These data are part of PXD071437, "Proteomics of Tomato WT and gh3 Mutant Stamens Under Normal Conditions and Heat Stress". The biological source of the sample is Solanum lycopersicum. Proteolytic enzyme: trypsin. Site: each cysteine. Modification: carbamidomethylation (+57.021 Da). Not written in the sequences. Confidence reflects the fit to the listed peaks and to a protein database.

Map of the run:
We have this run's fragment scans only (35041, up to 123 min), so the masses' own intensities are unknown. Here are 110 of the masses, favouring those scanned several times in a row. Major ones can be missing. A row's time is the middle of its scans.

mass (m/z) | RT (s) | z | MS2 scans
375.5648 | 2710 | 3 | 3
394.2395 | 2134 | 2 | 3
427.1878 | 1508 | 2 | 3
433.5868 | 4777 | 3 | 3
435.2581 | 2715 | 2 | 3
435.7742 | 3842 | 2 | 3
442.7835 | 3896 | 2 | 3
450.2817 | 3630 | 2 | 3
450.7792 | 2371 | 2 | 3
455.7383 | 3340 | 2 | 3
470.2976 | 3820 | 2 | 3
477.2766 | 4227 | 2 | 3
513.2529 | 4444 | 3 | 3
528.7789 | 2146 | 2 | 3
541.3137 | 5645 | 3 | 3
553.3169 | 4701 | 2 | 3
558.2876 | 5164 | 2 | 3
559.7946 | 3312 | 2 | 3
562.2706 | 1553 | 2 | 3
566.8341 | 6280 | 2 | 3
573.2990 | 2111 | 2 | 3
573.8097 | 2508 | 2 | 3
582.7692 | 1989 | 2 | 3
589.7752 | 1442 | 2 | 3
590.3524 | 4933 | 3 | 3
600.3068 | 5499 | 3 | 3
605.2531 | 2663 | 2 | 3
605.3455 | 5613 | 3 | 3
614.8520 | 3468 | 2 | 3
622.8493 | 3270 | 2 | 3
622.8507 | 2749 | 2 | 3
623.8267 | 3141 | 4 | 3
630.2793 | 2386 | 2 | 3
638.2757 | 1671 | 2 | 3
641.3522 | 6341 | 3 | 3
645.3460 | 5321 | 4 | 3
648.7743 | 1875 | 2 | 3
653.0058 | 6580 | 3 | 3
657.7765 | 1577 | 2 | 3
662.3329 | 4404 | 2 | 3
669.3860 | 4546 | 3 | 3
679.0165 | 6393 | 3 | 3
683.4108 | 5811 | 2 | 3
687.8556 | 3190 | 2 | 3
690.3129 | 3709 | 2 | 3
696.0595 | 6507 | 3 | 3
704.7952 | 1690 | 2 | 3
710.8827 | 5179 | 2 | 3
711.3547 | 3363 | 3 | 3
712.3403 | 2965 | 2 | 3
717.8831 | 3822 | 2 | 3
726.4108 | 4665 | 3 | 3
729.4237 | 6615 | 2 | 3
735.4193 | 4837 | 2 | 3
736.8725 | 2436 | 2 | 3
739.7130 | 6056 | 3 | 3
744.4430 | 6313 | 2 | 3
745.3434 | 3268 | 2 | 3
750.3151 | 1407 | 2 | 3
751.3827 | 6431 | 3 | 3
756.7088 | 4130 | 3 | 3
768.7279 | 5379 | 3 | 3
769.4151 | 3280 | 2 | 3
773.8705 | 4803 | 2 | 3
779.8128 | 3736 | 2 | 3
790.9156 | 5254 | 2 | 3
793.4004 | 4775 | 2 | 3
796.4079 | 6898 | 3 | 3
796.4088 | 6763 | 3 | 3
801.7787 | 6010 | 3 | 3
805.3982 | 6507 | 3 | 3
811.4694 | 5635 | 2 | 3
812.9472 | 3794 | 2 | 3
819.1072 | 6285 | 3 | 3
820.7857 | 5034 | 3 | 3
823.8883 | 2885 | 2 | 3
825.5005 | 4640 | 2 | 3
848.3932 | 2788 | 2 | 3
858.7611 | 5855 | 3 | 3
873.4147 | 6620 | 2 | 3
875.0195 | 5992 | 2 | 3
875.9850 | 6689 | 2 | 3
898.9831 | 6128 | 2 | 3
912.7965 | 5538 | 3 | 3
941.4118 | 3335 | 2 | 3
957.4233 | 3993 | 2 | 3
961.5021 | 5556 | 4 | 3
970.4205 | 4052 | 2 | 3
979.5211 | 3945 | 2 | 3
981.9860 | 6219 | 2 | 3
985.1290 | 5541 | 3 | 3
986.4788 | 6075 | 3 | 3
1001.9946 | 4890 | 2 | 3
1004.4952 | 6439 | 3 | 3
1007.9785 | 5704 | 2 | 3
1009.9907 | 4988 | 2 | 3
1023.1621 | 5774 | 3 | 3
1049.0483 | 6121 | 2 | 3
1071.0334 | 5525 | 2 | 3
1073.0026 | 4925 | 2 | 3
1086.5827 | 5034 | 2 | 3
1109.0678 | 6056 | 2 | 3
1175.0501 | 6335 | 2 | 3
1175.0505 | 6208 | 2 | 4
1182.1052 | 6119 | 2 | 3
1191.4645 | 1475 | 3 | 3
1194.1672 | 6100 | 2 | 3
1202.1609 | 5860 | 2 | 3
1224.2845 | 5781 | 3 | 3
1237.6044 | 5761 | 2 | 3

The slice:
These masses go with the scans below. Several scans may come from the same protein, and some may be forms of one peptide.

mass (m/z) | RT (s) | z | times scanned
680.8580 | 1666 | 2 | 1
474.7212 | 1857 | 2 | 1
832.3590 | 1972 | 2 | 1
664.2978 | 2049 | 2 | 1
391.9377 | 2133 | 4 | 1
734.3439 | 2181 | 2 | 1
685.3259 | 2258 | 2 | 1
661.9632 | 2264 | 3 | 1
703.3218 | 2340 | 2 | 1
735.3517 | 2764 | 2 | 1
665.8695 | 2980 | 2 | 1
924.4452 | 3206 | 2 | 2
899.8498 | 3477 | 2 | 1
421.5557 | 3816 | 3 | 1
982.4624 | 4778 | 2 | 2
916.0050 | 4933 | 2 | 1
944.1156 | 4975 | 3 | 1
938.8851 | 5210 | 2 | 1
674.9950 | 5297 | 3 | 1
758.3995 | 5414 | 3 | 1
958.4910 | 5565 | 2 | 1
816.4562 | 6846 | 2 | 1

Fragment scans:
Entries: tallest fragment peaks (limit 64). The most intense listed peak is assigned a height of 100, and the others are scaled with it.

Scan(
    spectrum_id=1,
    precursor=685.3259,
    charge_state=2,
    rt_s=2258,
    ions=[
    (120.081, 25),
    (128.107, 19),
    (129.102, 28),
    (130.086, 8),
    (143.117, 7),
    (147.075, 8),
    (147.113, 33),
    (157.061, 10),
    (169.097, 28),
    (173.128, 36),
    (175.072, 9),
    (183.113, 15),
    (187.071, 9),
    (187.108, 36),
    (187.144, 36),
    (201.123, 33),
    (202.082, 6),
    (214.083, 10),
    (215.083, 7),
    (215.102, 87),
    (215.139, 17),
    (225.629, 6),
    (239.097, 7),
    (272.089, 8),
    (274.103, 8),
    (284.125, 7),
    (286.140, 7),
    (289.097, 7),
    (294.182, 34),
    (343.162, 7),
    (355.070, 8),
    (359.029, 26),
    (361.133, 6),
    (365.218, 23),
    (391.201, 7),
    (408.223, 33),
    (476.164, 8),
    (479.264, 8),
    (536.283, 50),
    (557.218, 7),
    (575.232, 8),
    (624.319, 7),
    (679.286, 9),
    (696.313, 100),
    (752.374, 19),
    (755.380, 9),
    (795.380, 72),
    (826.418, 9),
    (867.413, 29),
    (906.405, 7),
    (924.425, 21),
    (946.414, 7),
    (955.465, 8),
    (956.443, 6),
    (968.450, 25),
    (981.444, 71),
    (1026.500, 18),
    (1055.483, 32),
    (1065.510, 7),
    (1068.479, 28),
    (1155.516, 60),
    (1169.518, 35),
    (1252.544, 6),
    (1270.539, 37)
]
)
Match: VTNSTDQCVAFK
ID confidence: firm, 99%
Fragment matches: [(173.128, "a2"), (1169.518, "y10"), (294.182, "y2"), (201.123, "b2"), (147.113, "y1"), (1055.483, "y9"), (129.102, "y1-H2O"), (968.450, "y8"), (120.081, "immonium F"), (365.218, "y3"), (752.374, "y6"), (183.113, "b2-H2O"), (130.086, "y1-NH3"), (624.319, "y5")]
Probable second peptide in the scan: VDSSGEVCGANFK/2 at m/z 685.31, with b2 215.102, y3 408.223, y4 479.264, y5 536.283, b6 575.232, y6 696.313, y7 795.380, y8 924.425, y9 981.444, y10 1068.479, y11 1155.516, y12 1270.539

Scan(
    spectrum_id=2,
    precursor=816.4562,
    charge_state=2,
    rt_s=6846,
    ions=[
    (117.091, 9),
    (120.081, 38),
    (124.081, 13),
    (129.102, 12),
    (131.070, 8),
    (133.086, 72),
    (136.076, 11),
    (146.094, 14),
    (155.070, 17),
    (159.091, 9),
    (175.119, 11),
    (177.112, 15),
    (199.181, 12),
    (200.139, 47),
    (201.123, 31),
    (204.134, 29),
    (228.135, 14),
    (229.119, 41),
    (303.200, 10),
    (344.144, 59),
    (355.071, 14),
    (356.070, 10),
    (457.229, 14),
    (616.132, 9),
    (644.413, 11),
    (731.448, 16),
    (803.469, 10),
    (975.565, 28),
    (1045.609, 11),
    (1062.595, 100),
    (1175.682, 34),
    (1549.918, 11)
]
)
Match: DLDLISMLSGLLVSR
ID confidence: firm, 99%
Fragment matches: [(1062.595, "y10"), (344.144, "b3"), (229.119, "b2"), (1175.682, "y11"), (201.123, "a2"), (975.565, "y9"), (731.448, "y7"), (457.229, "b4"), (644.413, "y6"), (175.119, "y1")]

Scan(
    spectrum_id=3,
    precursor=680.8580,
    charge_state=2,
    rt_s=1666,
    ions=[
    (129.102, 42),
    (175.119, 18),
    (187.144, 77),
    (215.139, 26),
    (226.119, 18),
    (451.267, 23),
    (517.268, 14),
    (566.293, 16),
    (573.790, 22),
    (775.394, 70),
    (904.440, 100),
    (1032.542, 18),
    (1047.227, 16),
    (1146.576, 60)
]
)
Match: TLNKEQEETLR
ID confidence: firm, 99%
Fragment matches: [(904.440, "y7"), (187.144, "a2"), (775.394, "y6"), (1146.576, "y9"), (215.139, "b2"), (573.790, "y9²⁺"), (1032.542, "y8"), (175.119, "y1")]

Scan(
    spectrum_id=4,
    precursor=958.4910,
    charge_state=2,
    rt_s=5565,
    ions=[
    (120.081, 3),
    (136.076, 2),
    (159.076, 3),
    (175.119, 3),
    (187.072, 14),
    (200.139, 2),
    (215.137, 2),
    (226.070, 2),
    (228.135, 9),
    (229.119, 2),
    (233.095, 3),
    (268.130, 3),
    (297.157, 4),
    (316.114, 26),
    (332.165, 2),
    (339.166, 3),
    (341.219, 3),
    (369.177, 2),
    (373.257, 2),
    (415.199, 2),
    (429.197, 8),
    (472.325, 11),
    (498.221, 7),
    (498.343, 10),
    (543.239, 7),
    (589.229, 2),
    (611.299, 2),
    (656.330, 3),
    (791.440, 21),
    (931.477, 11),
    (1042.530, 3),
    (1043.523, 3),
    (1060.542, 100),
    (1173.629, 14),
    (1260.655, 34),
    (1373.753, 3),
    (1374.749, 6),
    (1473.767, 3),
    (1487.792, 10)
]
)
Match: DAEINLSLPGDGFDVVVR
ID confidence: firm, 99%
Fragment matches: [(1060.542, "y10"), (1260.655, "y12"), (316.114, "b3"), (791.440, "y7"), (1173.629, "y11"), (187.072, "b2"), (472.325, "y4"), (1487.792, "y14"), (228.135, "internal-IN"), (429.197, "b4"), (543.239, "b5"), (120.081, "immonium F"), (159.076, "a2"), (1373.753, "y13"), (1043.523, "y10-NH3"), (175.119, "y1"), (656.330, "b6"), (1042.530, "y10-H2O"), (341.219, "internal-INL"), (373.257, "y3"), (200.139, "internal-IN-CO"), (589.229, "internal-PGDGFD")]

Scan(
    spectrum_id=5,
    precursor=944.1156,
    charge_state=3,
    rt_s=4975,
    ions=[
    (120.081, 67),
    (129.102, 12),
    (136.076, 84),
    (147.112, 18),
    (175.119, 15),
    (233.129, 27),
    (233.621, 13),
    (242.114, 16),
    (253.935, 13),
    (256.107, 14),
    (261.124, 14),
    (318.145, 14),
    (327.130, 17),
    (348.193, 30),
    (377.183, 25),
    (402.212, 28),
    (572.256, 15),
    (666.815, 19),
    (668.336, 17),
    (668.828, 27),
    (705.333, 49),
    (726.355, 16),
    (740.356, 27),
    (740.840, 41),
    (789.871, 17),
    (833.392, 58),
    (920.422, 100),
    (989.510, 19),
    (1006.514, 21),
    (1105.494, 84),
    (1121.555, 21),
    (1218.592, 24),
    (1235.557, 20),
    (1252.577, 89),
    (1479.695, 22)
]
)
Match: no reliable match

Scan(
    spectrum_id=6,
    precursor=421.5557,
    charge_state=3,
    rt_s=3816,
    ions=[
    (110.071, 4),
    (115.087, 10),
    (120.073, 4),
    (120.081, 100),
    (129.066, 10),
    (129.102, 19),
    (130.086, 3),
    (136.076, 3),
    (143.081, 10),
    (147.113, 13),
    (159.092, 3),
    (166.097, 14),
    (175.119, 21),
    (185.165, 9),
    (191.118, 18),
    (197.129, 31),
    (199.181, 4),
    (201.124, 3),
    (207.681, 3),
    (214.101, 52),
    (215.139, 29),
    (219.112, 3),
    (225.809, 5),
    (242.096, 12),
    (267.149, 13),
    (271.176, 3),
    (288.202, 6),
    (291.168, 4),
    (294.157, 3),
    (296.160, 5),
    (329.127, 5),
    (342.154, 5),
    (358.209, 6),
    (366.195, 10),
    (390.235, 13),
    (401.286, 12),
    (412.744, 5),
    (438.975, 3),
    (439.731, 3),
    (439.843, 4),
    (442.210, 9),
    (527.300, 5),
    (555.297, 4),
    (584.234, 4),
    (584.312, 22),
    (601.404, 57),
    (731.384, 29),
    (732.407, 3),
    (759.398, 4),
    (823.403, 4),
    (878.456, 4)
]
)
Match: EIAAFFGHVGSK
ID confidence: firm, 99%
Fragment matches: [(120.081, "immonium F"), (731.384, "y7"), (215.139, "a2"), (584.312, "y6"), (129.102, "y1-H2O"), (390.235, "y4"), (147.113, "y1"), (366.195, "y7²⁺"), (342.154, "internal-FGH"), (296.160, "b3-H2O"), (527.300, "y5"), (291.168, "y3"), (878.456, "y8"), (110.071, "immonium H"), (439.731, "y8²⁺"), (130.086, "y1-NH3"), (294.157, "internal-GHV")]

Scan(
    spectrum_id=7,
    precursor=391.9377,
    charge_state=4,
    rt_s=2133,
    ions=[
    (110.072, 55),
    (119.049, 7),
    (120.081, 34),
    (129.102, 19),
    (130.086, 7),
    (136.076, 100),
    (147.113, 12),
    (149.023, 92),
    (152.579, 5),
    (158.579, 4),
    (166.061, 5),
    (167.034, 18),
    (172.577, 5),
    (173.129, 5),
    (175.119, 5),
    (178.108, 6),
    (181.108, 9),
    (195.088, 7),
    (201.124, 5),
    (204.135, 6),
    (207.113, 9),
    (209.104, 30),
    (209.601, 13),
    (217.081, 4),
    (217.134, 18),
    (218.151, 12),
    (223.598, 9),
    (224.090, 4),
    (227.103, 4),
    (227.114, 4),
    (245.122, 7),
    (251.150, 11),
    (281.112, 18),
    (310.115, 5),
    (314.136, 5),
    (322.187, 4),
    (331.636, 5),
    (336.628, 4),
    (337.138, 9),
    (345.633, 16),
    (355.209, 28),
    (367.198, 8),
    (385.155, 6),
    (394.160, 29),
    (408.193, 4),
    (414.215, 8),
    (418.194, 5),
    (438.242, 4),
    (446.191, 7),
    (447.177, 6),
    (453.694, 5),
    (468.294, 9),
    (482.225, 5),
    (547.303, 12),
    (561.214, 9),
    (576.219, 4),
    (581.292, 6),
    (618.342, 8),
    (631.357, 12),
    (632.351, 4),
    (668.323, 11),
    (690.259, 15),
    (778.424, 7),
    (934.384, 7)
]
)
Match: GGHGHDEPFYIHAK
ID confidence: firm, 99%
Fragment matches: [(136.076, "immonium Y"), (110.072, "immonium H"), (120.081, "immonium F"), (209.104, "internal-HA"), (394.160, "b8²⁺"), (355.209, "y3"), (129.102, "y1-H2O"), (281.112, "b6²⁺"), (345.633, "b7²⁺"), (690.259, "b7"), (218.151, "y2"), (147.113, "y1"), (631.357, "y5"), (251.150, "internal-IH"), (181.108, "internal-HA-CO"), (561.214, "b6"), (468.294, "y4"), (223.598, "b5²⁺"), (414.215, "internal-YIH"), (195.088, "internal-GH"), (778.424, "y6"), (934.384, "b9"), (130.086, "y1-NH3"), (446.191, "b5"), (385.155, "b8-H2O²⁺"), (178.108, "y3²⁺"), (447.177, "internal-HGHD"), (201.124, "y2-NH3"), (418.194, "a5"), (310.115, "internal-GHD"), (322.187, "internal-IHA"), (438.242, "y7²⁺"), (408.193, "internal-PFY"), (336.628, "b7-H2O²⁺"), (227.103, "internal-EP")]

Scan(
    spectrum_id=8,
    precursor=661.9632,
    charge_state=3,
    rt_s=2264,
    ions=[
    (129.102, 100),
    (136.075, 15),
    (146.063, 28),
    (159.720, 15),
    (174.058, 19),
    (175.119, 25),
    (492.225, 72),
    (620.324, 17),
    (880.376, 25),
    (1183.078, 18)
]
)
Match: (+42.01)-MNSSTNKDTEDVKGMER
ID confidence: good, 90%
Fragment matches: [(492.225, "y4"), (146.063, "a1"), (175.119, "y1"), (174.058, "b1"), (620.324, "y5")]

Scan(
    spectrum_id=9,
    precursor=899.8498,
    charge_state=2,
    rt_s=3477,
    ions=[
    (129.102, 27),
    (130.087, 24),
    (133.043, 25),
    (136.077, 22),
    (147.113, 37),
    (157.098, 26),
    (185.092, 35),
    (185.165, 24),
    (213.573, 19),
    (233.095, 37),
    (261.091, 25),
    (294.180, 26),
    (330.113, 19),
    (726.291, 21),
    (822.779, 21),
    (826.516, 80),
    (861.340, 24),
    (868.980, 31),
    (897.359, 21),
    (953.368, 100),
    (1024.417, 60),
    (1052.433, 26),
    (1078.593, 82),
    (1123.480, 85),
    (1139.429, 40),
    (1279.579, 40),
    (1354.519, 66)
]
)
Match: EMSPSQDYCDEYFK
ID confidence: firm, 99%
Fragment matches: [(1354.519, "y10"), (1024.417, "y7"), (1139.429, "y8"), (147.113, "y1"), (233.095, "a2"), (129.102, "y1-H2O"), (294.180, "y2"), (261.091, "b2"), (133.043, "immonium C(cam)"), (861.340, "y6"), (130.087, "y1-NH3"), (136.077, "immonium Y"), (726.291, "y11²⁺"), (330.113, "b3-H2O")]

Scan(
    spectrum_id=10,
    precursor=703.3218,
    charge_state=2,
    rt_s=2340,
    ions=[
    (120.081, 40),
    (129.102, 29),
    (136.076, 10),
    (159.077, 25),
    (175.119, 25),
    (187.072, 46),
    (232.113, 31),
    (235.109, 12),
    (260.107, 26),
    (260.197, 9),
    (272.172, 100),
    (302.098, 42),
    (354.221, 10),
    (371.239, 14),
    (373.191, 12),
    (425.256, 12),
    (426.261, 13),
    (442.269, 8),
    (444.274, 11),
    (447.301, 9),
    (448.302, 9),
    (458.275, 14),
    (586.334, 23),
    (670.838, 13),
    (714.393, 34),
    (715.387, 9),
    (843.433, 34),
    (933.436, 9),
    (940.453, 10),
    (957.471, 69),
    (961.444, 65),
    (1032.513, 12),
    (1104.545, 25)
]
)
Match: DADFNEQQSVPR
ID confidence: firm, 99%
Fragment matches: [(272.172, "y2"), (957.471, "y8"), (187.072, "b2"), (302.098, "b3"), (120.081, "immonium F"), (843.433, "y7"), (714.393, "y6"), (175.119, "y1"), (1104.545, "y9"), (159.077, "a2"), (586.334, "y5"), (371.239, "y3"), (458.275, "y4"), (940.453, "y8-NH3")]

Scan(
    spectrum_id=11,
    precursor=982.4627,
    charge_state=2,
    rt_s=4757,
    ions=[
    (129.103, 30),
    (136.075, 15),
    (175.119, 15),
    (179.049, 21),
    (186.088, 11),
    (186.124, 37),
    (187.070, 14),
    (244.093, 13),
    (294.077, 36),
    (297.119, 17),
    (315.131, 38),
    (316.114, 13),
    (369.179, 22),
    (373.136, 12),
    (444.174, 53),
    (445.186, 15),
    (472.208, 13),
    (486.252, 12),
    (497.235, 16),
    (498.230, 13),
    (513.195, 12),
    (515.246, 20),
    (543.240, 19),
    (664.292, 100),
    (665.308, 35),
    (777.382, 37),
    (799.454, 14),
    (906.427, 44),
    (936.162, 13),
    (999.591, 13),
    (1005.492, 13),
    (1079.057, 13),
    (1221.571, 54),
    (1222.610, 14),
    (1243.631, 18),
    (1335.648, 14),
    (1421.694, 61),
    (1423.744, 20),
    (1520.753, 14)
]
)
Match: AGGEEVSIESVEIKLEDC
ID confidence: firm, 99%
Fragment matches: [(664.292, "y5"), (1421.694, "y12"), (1221.571, "y10"), (444.174, "b5"), (906.427, "y7"), (315.131, "b4"), (777.382, "y6"), (294.077, "y2"), (179.049, "y1"), (515.246, "a6"), (543.240, "b6"), (297.119, "b4-H2O"), (1520.753, "y13"), (187.070, "internal-GE"), (316.114, "internal-GEE"), (244.093, "internal-GGE"), (1005.492, "y8"), (373.136, "internal-GGEE"), (186.088, "b3")]

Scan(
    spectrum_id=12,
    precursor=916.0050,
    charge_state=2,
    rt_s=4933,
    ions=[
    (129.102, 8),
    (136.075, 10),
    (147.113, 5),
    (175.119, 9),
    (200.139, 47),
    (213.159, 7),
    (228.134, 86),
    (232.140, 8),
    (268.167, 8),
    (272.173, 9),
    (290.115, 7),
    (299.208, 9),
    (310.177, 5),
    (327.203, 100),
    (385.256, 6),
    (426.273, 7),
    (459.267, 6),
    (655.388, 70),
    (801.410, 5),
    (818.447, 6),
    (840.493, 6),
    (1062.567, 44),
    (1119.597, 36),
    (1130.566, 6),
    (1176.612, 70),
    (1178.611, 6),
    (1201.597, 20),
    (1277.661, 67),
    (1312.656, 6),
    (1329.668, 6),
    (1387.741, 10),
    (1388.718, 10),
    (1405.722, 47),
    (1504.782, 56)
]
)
Match: NLVVQTGGPFYPVNLGR
ID confidence: good, 90%
Fragment matches: [(327.203, "b3"), (228.134, "b2"), (655.388, "b6"), (1176.612, "b11"), (1277.661, "y12"), (1504.782, "y14"), (200.139, "a2"), (1405.722, "y13"), (1062.567, "y9"), (1119.597, "y10"), (136.075, "immonium Y"), (1388.718, "y13-NH3"), (299.208, "a3"), (175.119, "y1"), (232.140, "y2"), (426.273, "b4"), (213.159, "internal-LV"), (818.447, "y7"), (459.267, "y4"), (801.410, "y7-NH3"), (310.177, "b3-NH3")]

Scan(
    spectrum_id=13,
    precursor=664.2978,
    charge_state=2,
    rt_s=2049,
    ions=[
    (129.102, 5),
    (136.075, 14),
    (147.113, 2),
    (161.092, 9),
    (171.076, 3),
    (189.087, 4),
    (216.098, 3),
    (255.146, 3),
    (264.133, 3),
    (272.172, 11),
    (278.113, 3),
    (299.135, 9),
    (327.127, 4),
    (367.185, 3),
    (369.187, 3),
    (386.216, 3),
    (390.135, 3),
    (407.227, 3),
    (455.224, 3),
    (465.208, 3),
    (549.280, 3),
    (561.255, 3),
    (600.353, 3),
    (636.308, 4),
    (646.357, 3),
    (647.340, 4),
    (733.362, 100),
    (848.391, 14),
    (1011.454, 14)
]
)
Match: TSQYDPSYNPR
ID confidence: firm, 99%
Fragment matches: [(733.362, "y6"), (848.391, "y7"), (1011.454, "y8"), (136.075, "immonium Y"), (272.172, "y2"), (161.092, "a2"), (299.135, "b3-H2O"), (636.308, "y5"), (189.087, "b2"), (549.280, "y4"), (561.255, "y9-H2O²⁺"), (255.146, "y2-NH3"), (216.098, "internal-SQ"), (367.185, "y6²⁺"), (369.187, "y3-NH3"), (278.113, "internal-YN"), (171.076, "b2-H2O"), (386.216, "y3")]

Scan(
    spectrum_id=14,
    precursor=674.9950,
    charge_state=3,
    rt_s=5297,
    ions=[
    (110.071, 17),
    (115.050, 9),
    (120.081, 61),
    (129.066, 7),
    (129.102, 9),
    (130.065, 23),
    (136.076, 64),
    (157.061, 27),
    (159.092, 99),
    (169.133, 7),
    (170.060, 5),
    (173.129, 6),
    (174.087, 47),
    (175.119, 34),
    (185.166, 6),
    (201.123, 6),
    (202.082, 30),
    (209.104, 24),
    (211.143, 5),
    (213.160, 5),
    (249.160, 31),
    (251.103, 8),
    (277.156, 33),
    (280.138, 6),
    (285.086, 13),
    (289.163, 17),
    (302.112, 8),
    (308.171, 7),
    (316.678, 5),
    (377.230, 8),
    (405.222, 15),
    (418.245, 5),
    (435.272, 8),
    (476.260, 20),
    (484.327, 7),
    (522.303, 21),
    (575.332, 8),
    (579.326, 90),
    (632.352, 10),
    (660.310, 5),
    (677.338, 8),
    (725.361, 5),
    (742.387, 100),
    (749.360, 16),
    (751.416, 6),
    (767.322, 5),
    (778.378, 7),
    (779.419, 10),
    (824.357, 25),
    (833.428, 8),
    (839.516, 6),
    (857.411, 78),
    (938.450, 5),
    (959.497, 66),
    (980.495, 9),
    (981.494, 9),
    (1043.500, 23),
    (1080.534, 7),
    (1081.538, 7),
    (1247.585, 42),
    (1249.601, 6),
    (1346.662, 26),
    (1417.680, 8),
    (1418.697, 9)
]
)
Match: NSPVAHAVGFWDYGSFIR
ID confidence: good, 90%
Fragment matches: [(742.387, "y6"), (159.092, "immonium W"), (579.326, "y5"), (857.411, "y7"), (136.076, "immonium Y"), (120.081, "immonium F"), (174.087, "a2"), (1247.585, "y10"), (175.119, "y1"), (202.082, "b2"), (1346.662, "y11"), (209.104, "internal-AH"), (1043.500, "y8"), (522.303, "y4"), (476.260, "internal-PVAHA"), (110.071, "immonium H"), (405.222, "internal-PVAH"), (981.494, "b10 13C"), (980.495, "b10"), (677.338, "b7"), (833.428, "b9"), (1417.680, "y12"), (575.332, "internal-PVAHAV"), (302.112, "internal-WD"), (435.272, "y3"), (308.171, "internal-VAH"), (660.310, "b7-NH3"), (725.361, "y6-NH3"), (418.245, "y3-NH3")]

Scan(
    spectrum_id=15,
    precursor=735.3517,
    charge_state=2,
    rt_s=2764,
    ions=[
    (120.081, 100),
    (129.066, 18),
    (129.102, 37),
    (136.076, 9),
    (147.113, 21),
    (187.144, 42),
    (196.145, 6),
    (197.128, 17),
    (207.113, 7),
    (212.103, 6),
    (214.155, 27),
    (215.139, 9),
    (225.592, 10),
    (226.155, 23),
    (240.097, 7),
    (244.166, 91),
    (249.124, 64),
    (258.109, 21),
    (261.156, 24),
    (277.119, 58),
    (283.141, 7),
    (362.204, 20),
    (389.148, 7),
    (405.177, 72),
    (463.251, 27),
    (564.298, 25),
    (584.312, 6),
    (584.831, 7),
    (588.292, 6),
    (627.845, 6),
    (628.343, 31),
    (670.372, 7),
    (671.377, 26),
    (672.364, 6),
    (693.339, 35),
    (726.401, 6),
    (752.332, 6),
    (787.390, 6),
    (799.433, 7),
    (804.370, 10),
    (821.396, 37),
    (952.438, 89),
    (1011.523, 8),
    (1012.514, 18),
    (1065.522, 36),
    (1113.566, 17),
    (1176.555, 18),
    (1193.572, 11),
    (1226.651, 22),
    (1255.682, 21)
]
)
Match: FEQIMQETTTNK
ID confidence: firm, 99%
Fragment matches: [(120.081, "immonium F"), (952.438, "y8"), (405.177, "b3"), (249.124, "a2"), (277.119, "b2"), (821.396, "y7"), (129.102, "y1-H2O"), (1065.522, "y9"), (693.339, "y6"), (463.251, "y4"), (564.298, "y5"), (261.156, "y2"), (147.113, "y1"), (258.109, "internal-EQ"), (362.204, "y3"), (1176.555, "y10-NH3"), (1193.572, "y10"), (804.370, "y7-NH3"), (389.148, "internal-MQE"), (240.097, "internal-EQ-H2O"), (588.292, "y10-H2O²⁺")]

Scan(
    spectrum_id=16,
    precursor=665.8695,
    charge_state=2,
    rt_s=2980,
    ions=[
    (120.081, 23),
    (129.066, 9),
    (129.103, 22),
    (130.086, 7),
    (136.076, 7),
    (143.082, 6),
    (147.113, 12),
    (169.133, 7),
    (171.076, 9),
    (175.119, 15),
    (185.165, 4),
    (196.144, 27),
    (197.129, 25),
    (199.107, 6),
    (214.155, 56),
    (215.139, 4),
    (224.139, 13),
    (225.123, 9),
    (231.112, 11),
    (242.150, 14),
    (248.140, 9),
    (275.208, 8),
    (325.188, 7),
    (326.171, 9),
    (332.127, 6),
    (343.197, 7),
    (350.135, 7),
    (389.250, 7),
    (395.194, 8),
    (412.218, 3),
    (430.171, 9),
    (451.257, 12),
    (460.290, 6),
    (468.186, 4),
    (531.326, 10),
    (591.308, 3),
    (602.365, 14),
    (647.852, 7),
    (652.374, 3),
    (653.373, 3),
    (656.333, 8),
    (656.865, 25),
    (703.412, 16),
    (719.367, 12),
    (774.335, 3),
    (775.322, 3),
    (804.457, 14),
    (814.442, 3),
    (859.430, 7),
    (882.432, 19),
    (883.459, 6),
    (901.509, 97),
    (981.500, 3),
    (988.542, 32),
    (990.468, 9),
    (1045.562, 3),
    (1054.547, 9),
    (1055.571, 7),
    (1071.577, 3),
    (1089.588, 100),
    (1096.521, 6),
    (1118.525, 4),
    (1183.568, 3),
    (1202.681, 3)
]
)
Match: QITSPTTAAATLR
ID confidence: firm, 99%
Fragment matches: [(1089.588, "y11"), (901.509, "y9"), (214.155, "a2"), (988.542, "y10"), (656.865, "precursor-H2O²⁺"), (197.129, "internal-IT-H2O"), (703.412, "y7"), (175.119, "y1"), (242.150, "b2"), (804.457, "y8"), (602.365, "y6"), (224.139, "b2-H2O"), (451.257, "y9²⁺"), (531.326, "y5"), (225.123, "b2-NH3"), (326.171, "b3-NH3"), (325.188, "b3-H2O"), (343.197, "b3"), (389.250, "y3"), (199.107, "internal-PT"), (460.290, "y4"), (143.082, "internal-AA"), (215.139, "internal-IT"), (1202.681, "y12"), (1071.577, "y11-H2O"), (412.218, "b4-H2O")]

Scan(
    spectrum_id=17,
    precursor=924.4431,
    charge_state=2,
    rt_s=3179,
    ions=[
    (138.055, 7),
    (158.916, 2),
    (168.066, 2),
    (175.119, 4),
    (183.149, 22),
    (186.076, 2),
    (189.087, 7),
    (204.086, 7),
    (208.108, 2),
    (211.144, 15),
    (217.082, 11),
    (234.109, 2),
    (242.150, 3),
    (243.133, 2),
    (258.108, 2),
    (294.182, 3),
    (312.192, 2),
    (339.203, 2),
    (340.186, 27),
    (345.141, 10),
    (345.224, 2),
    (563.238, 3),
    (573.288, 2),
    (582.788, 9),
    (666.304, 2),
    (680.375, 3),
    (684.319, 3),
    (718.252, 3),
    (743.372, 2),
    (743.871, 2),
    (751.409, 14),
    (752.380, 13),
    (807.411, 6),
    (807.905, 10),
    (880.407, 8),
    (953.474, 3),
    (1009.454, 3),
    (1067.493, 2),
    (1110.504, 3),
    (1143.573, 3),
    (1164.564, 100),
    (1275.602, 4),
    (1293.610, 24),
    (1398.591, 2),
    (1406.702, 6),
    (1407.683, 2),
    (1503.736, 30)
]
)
Match: SEQPIEPNSDATYAGLR
ID confidence: firm, 99%
Fragment matches: [(1164.564, "y11"), (1503.736, "y14"), (340.186, "internal-PIE"), (1293.610, "y12"), (183.149, "internal-PI-CO"), (211.144, "internal-PI"), (751.409, "y7"), (752.380, "y14²⁺"), (217.082, "b2"), (345.141, "b3"), (807.905, "y15-NH3²⁺"), (582.788, "y11²⁺"), (189.087, "a2"), (1406.702, "y13"), (807.411, "y15-H2O²⁺"), (175.119, "y1"), (1275.602, "y12-H2O"), (680.375, "y6"), (684.319, "b6"), (953.474, "y9"), (242.150, "internal-AGL"), (743.871, "y14-NH3²⁺"), (666.304, "b6-H2O"), (339.203, "internal-QPI"), (258.108, "internal-EQ"), (743.372, "y14-H2O²⁺"), (345.224, "y3"), (243.133, "internal-IE")]

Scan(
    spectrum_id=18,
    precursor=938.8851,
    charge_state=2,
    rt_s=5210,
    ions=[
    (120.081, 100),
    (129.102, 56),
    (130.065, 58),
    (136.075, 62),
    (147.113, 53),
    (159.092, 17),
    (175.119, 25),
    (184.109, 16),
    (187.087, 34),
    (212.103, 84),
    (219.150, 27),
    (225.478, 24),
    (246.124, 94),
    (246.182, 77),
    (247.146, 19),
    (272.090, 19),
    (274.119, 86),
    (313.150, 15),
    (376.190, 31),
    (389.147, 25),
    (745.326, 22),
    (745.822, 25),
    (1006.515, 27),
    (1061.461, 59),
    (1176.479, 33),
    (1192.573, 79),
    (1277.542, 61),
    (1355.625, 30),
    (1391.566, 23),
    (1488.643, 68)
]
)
Match: no confident match

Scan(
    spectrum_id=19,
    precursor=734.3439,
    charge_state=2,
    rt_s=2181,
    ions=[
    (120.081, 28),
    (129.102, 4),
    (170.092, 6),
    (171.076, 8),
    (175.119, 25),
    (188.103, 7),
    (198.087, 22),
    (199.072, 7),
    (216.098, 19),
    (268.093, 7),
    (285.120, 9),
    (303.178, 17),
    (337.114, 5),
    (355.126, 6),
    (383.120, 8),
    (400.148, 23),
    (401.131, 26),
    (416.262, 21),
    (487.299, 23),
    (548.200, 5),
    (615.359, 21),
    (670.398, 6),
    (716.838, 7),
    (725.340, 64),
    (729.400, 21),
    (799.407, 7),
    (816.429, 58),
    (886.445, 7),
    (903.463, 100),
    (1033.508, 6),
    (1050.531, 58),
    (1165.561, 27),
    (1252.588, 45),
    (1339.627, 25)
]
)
Match: QSSDFSSNQALQR
ID confidence: firm, 99%
Fragment matches: [(903.463, "y8"), (725.340, "precursor-H2O²⁺"), (1050.531, "y9"), (816.429, "y7"), (1252.588, "y11"), (120.081, "immonium F"), (1165.561, "y10"), (401.131, "b4-NH3"), (175.119, "y1"), (1339.627, "y12"), (400.148, "b4-H2O"), (487.299, "y4"), (198.087, "b2-H2O"), (416.262, "y3"), (729.400, "y6"), (615.359, "y5"), (216.098, "b2"), (303.178, "y2"), (285.120, "b3-H2O"), (886.445, "y8-NH3"), (188.103, "a2"), (799.407, "y7-NH3"), (199.072, "b2-NH3"), (1033.508, "y9-NH3"), (548.200, "b5-NH3")]

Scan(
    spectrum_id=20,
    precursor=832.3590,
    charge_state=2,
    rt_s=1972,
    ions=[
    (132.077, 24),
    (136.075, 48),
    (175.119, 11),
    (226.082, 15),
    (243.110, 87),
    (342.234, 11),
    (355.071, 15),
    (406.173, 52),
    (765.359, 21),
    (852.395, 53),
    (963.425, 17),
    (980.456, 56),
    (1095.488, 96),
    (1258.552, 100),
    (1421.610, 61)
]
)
Match: NQYYDQSGNYQQR
ID confidence: firm, 99%
Fragment matches: [(1258.552, "y10"), (1095.488, "y9"), (243.110, "b2"), (1421.610, "y11"), (980.456, "y8"), (852.395, "y7"), (406.173, "b3"), (136.075, "immonium Y"), (765.359, "y6"), (963.425, "y8-NH3"), (226.082, "b2-NH3"), (175.119, "y1")]

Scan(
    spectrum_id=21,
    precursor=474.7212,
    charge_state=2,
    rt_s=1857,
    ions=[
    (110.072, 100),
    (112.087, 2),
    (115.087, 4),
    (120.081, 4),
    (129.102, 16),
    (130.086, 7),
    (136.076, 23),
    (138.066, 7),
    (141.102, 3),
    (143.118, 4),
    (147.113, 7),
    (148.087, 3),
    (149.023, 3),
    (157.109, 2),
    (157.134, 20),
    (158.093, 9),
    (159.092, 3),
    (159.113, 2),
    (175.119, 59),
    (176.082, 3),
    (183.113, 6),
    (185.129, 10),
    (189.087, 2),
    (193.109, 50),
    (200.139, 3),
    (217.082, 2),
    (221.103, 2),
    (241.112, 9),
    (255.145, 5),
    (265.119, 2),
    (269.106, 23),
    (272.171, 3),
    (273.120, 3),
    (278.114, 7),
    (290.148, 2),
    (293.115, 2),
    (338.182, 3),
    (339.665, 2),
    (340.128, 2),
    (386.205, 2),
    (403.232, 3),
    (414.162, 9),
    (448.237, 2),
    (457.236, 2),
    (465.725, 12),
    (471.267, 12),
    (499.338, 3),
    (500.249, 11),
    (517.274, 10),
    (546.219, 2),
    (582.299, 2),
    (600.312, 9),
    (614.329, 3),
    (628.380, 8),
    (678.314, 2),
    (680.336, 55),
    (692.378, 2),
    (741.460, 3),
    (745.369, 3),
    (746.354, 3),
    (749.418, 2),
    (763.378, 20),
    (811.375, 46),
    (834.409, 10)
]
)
Match: HMYNLDR
ID confidence: firm, 99%
Fragment matches: [(110.072, "immonium H"), (175.119, "y1"), (680.336, "y5"), (811.375, "y6"), (269.106, "b2"), (136.076, "immonium Y"), (465.725, "precursor-H2O²⁺"), (500.249, "y4-NH3"), (517.274, "y4"), (158.093, "y1-NH3"), (241.112, "a2"), (414.162, "b3-H2O"), (278.114, "internal-YN"), (403.232, "y3"), (273.120, "y2-NH3"), (112.087, "immonium R-NH3"), (157.109, "y1-H2O"), (546.219, "b4"), (290.148, "y2"), (386.205, "y3-NH3")]

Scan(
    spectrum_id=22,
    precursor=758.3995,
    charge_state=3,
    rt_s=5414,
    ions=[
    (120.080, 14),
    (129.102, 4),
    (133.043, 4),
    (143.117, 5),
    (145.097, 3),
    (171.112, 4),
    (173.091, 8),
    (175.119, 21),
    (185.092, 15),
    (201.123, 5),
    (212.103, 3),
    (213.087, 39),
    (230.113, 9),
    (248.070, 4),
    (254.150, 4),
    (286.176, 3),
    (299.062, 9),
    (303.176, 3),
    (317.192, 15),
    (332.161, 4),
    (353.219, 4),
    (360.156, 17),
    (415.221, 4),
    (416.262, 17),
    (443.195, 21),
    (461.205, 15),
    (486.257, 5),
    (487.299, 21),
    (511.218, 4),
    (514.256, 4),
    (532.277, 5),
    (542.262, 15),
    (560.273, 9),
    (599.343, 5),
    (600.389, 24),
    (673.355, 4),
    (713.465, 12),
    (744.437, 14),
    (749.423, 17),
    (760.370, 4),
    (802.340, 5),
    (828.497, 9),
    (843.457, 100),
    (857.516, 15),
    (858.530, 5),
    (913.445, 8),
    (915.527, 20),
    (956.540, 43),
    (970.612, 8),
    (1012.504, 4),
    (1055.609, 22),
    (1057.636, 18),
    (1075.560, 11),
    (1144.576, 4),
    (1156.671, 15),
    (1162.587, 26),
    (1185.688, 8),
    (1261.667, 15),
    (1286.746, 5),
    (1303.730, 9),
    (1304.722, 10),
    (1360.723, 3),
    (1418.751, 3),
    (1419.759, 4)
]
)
Match: TALELACPGVVSCSDILAVAAR
ID confidence: good, 90%
Fragment matches: [(1162.587, "y11"), (600.389, "y6"), (175.119, "y1"), (487.299, "y5"), (915.527, "y9"), (416.262, "y4"), (317.192, "y3"), (1261.667, "y12"), (713.465, "y7"), (1075.560, "y10"), (828.497, "y8"), (913.445, "b9"), (173.091, "b2"), (599.343, "b6"), (1144.576, "y11-H2O"), (254.150, "internal-PGV"), (353.219, "internal-PGVV"), (1012.504, "b10"), (415.221, "b4"), (133.043, "immonium C(cam)"), (1360.723, "y13"), (145.097, "a2"), (286.176, "b3")]

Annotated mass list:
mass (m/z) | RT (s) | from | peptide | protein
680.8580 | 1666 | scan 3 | TLNKEQEETLR | Glycine-rich protein (A0A3Q7EA25)
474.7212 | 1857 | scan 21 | HMYNLDR | SLL1 protein (A0A3Q7GWI3)
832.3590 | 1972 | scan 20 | NQYYDQSGNYQQR | Glycine-rich protein (A0A3Q7EA25)
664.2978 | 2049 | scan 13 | TSQYDPSYNPR | Peroxidase (A0A3Q7F8E3)
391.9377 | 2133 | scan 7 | GGHGHDEPFYIHAK | SLL1 protein (A0A3Q7GWI3)
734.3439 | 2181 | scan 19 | QSSDFSSNQALQR | MSP domain-containing protein (A0A3Q7HHP8)
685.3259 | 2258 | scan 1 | VTNSTDQCVAFK | MSP domain-containing protein (A0A3Q7HHP8)
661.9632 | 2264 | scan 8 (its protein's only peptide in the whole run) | (+42.01)-MNSSTNKDTEDVKGMER | Uncharacterized protein (K4BD92) (rests on one peptide)
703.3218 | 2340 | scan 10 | DADFNEQQSVPR | Glycine-rich protein (A0A3Q7EA25)
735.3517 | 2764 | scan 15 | FEQIMQETTTNK | Peroxidase (A0A3Q7F8E3)
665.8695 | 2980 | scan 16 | QITSPTTAAATLR | Peroxidase (A0A3Q7F8E3)
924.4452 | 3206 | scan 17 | SEQPIEPNSDATYAGLR | Glycine-rich protein (A0A3Q7EA25)
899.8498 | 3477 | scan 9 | EMSPSQDYCDEYFK | Glycoside hydrolase family 19 catalytic domain-containing protein (A0A3Q7I958)
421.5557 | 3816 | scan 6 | EIAAFFGHVGSK | Glycoside hydrolase family 19 catalytic domain-containing protein (A0A3Q7I958)
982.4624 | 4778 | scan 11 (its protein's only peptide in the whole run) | AGGEEVSIESVEIKLEDC | Polyphenol oxidase E, chloroplastic (Q08307) (rests on one peptide)
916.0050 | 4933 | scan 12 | NLVVQTGGPFYPVNLGR | Peroxidase (A0A3Q7F8E3)
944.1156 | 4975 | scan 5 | unlabelled | -
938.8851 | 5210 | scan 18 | unlabelled | -
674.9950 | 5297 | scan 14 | NSPVAHAVGFWDYGSFIR | Glycoside hydrolase family 19 catalytic domain-containing protein (A0A3Q7I958)
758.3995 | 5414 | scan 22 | TALELACPGVVSCSDILAVAAR | Peroxidase (A0A3Q7F8E3)
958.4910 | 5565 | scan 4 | DAEINLSLPGDGFDVVVR | Peroxidase (A0A3Q7F8E3)
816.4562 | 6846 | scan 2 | DLDLISMLSGLLVSR | Glycine-rich protein (A0A3Q7EA25)

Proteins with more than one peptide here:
- Scans 1 and 19: 2 peptides of MSP domain-containing protein (A0A3Q7HHP8). These scans cover residues 33-44 and 138-150 of its 211 residues.
- Scans 2, 3, 10, 17 and 20: 5 peptides of Glycine-rich protein (A0A3Q7EA25). These scans cover residues 44-54, 175-189, 215-231, 340-351 and 391-403 of its 439 residues.
- Scans 4, 12, 13, 15, 16 and 22: 6 peptides of Peroxidase (LOC101244246, A0A3Q7F8E3). These scans cover residues 38-62, 90-107, 110-148 and 214-224 of its 328 residues.
- Scans 6, 9 and 14: 3 peptides of Glycoside hydrolase family 19 catalytic domain-containing protein (LOC101254426, A0A3Q7I958). These scans cover residues 78-95, 117-128 and 150-163 of its 319 residues.
- Scans 7 and 21: 2 peptides of SLL1 protein (LOC101255306, A0A3Q7GWI3). These scans cover residues 31-51 of its 88 residues.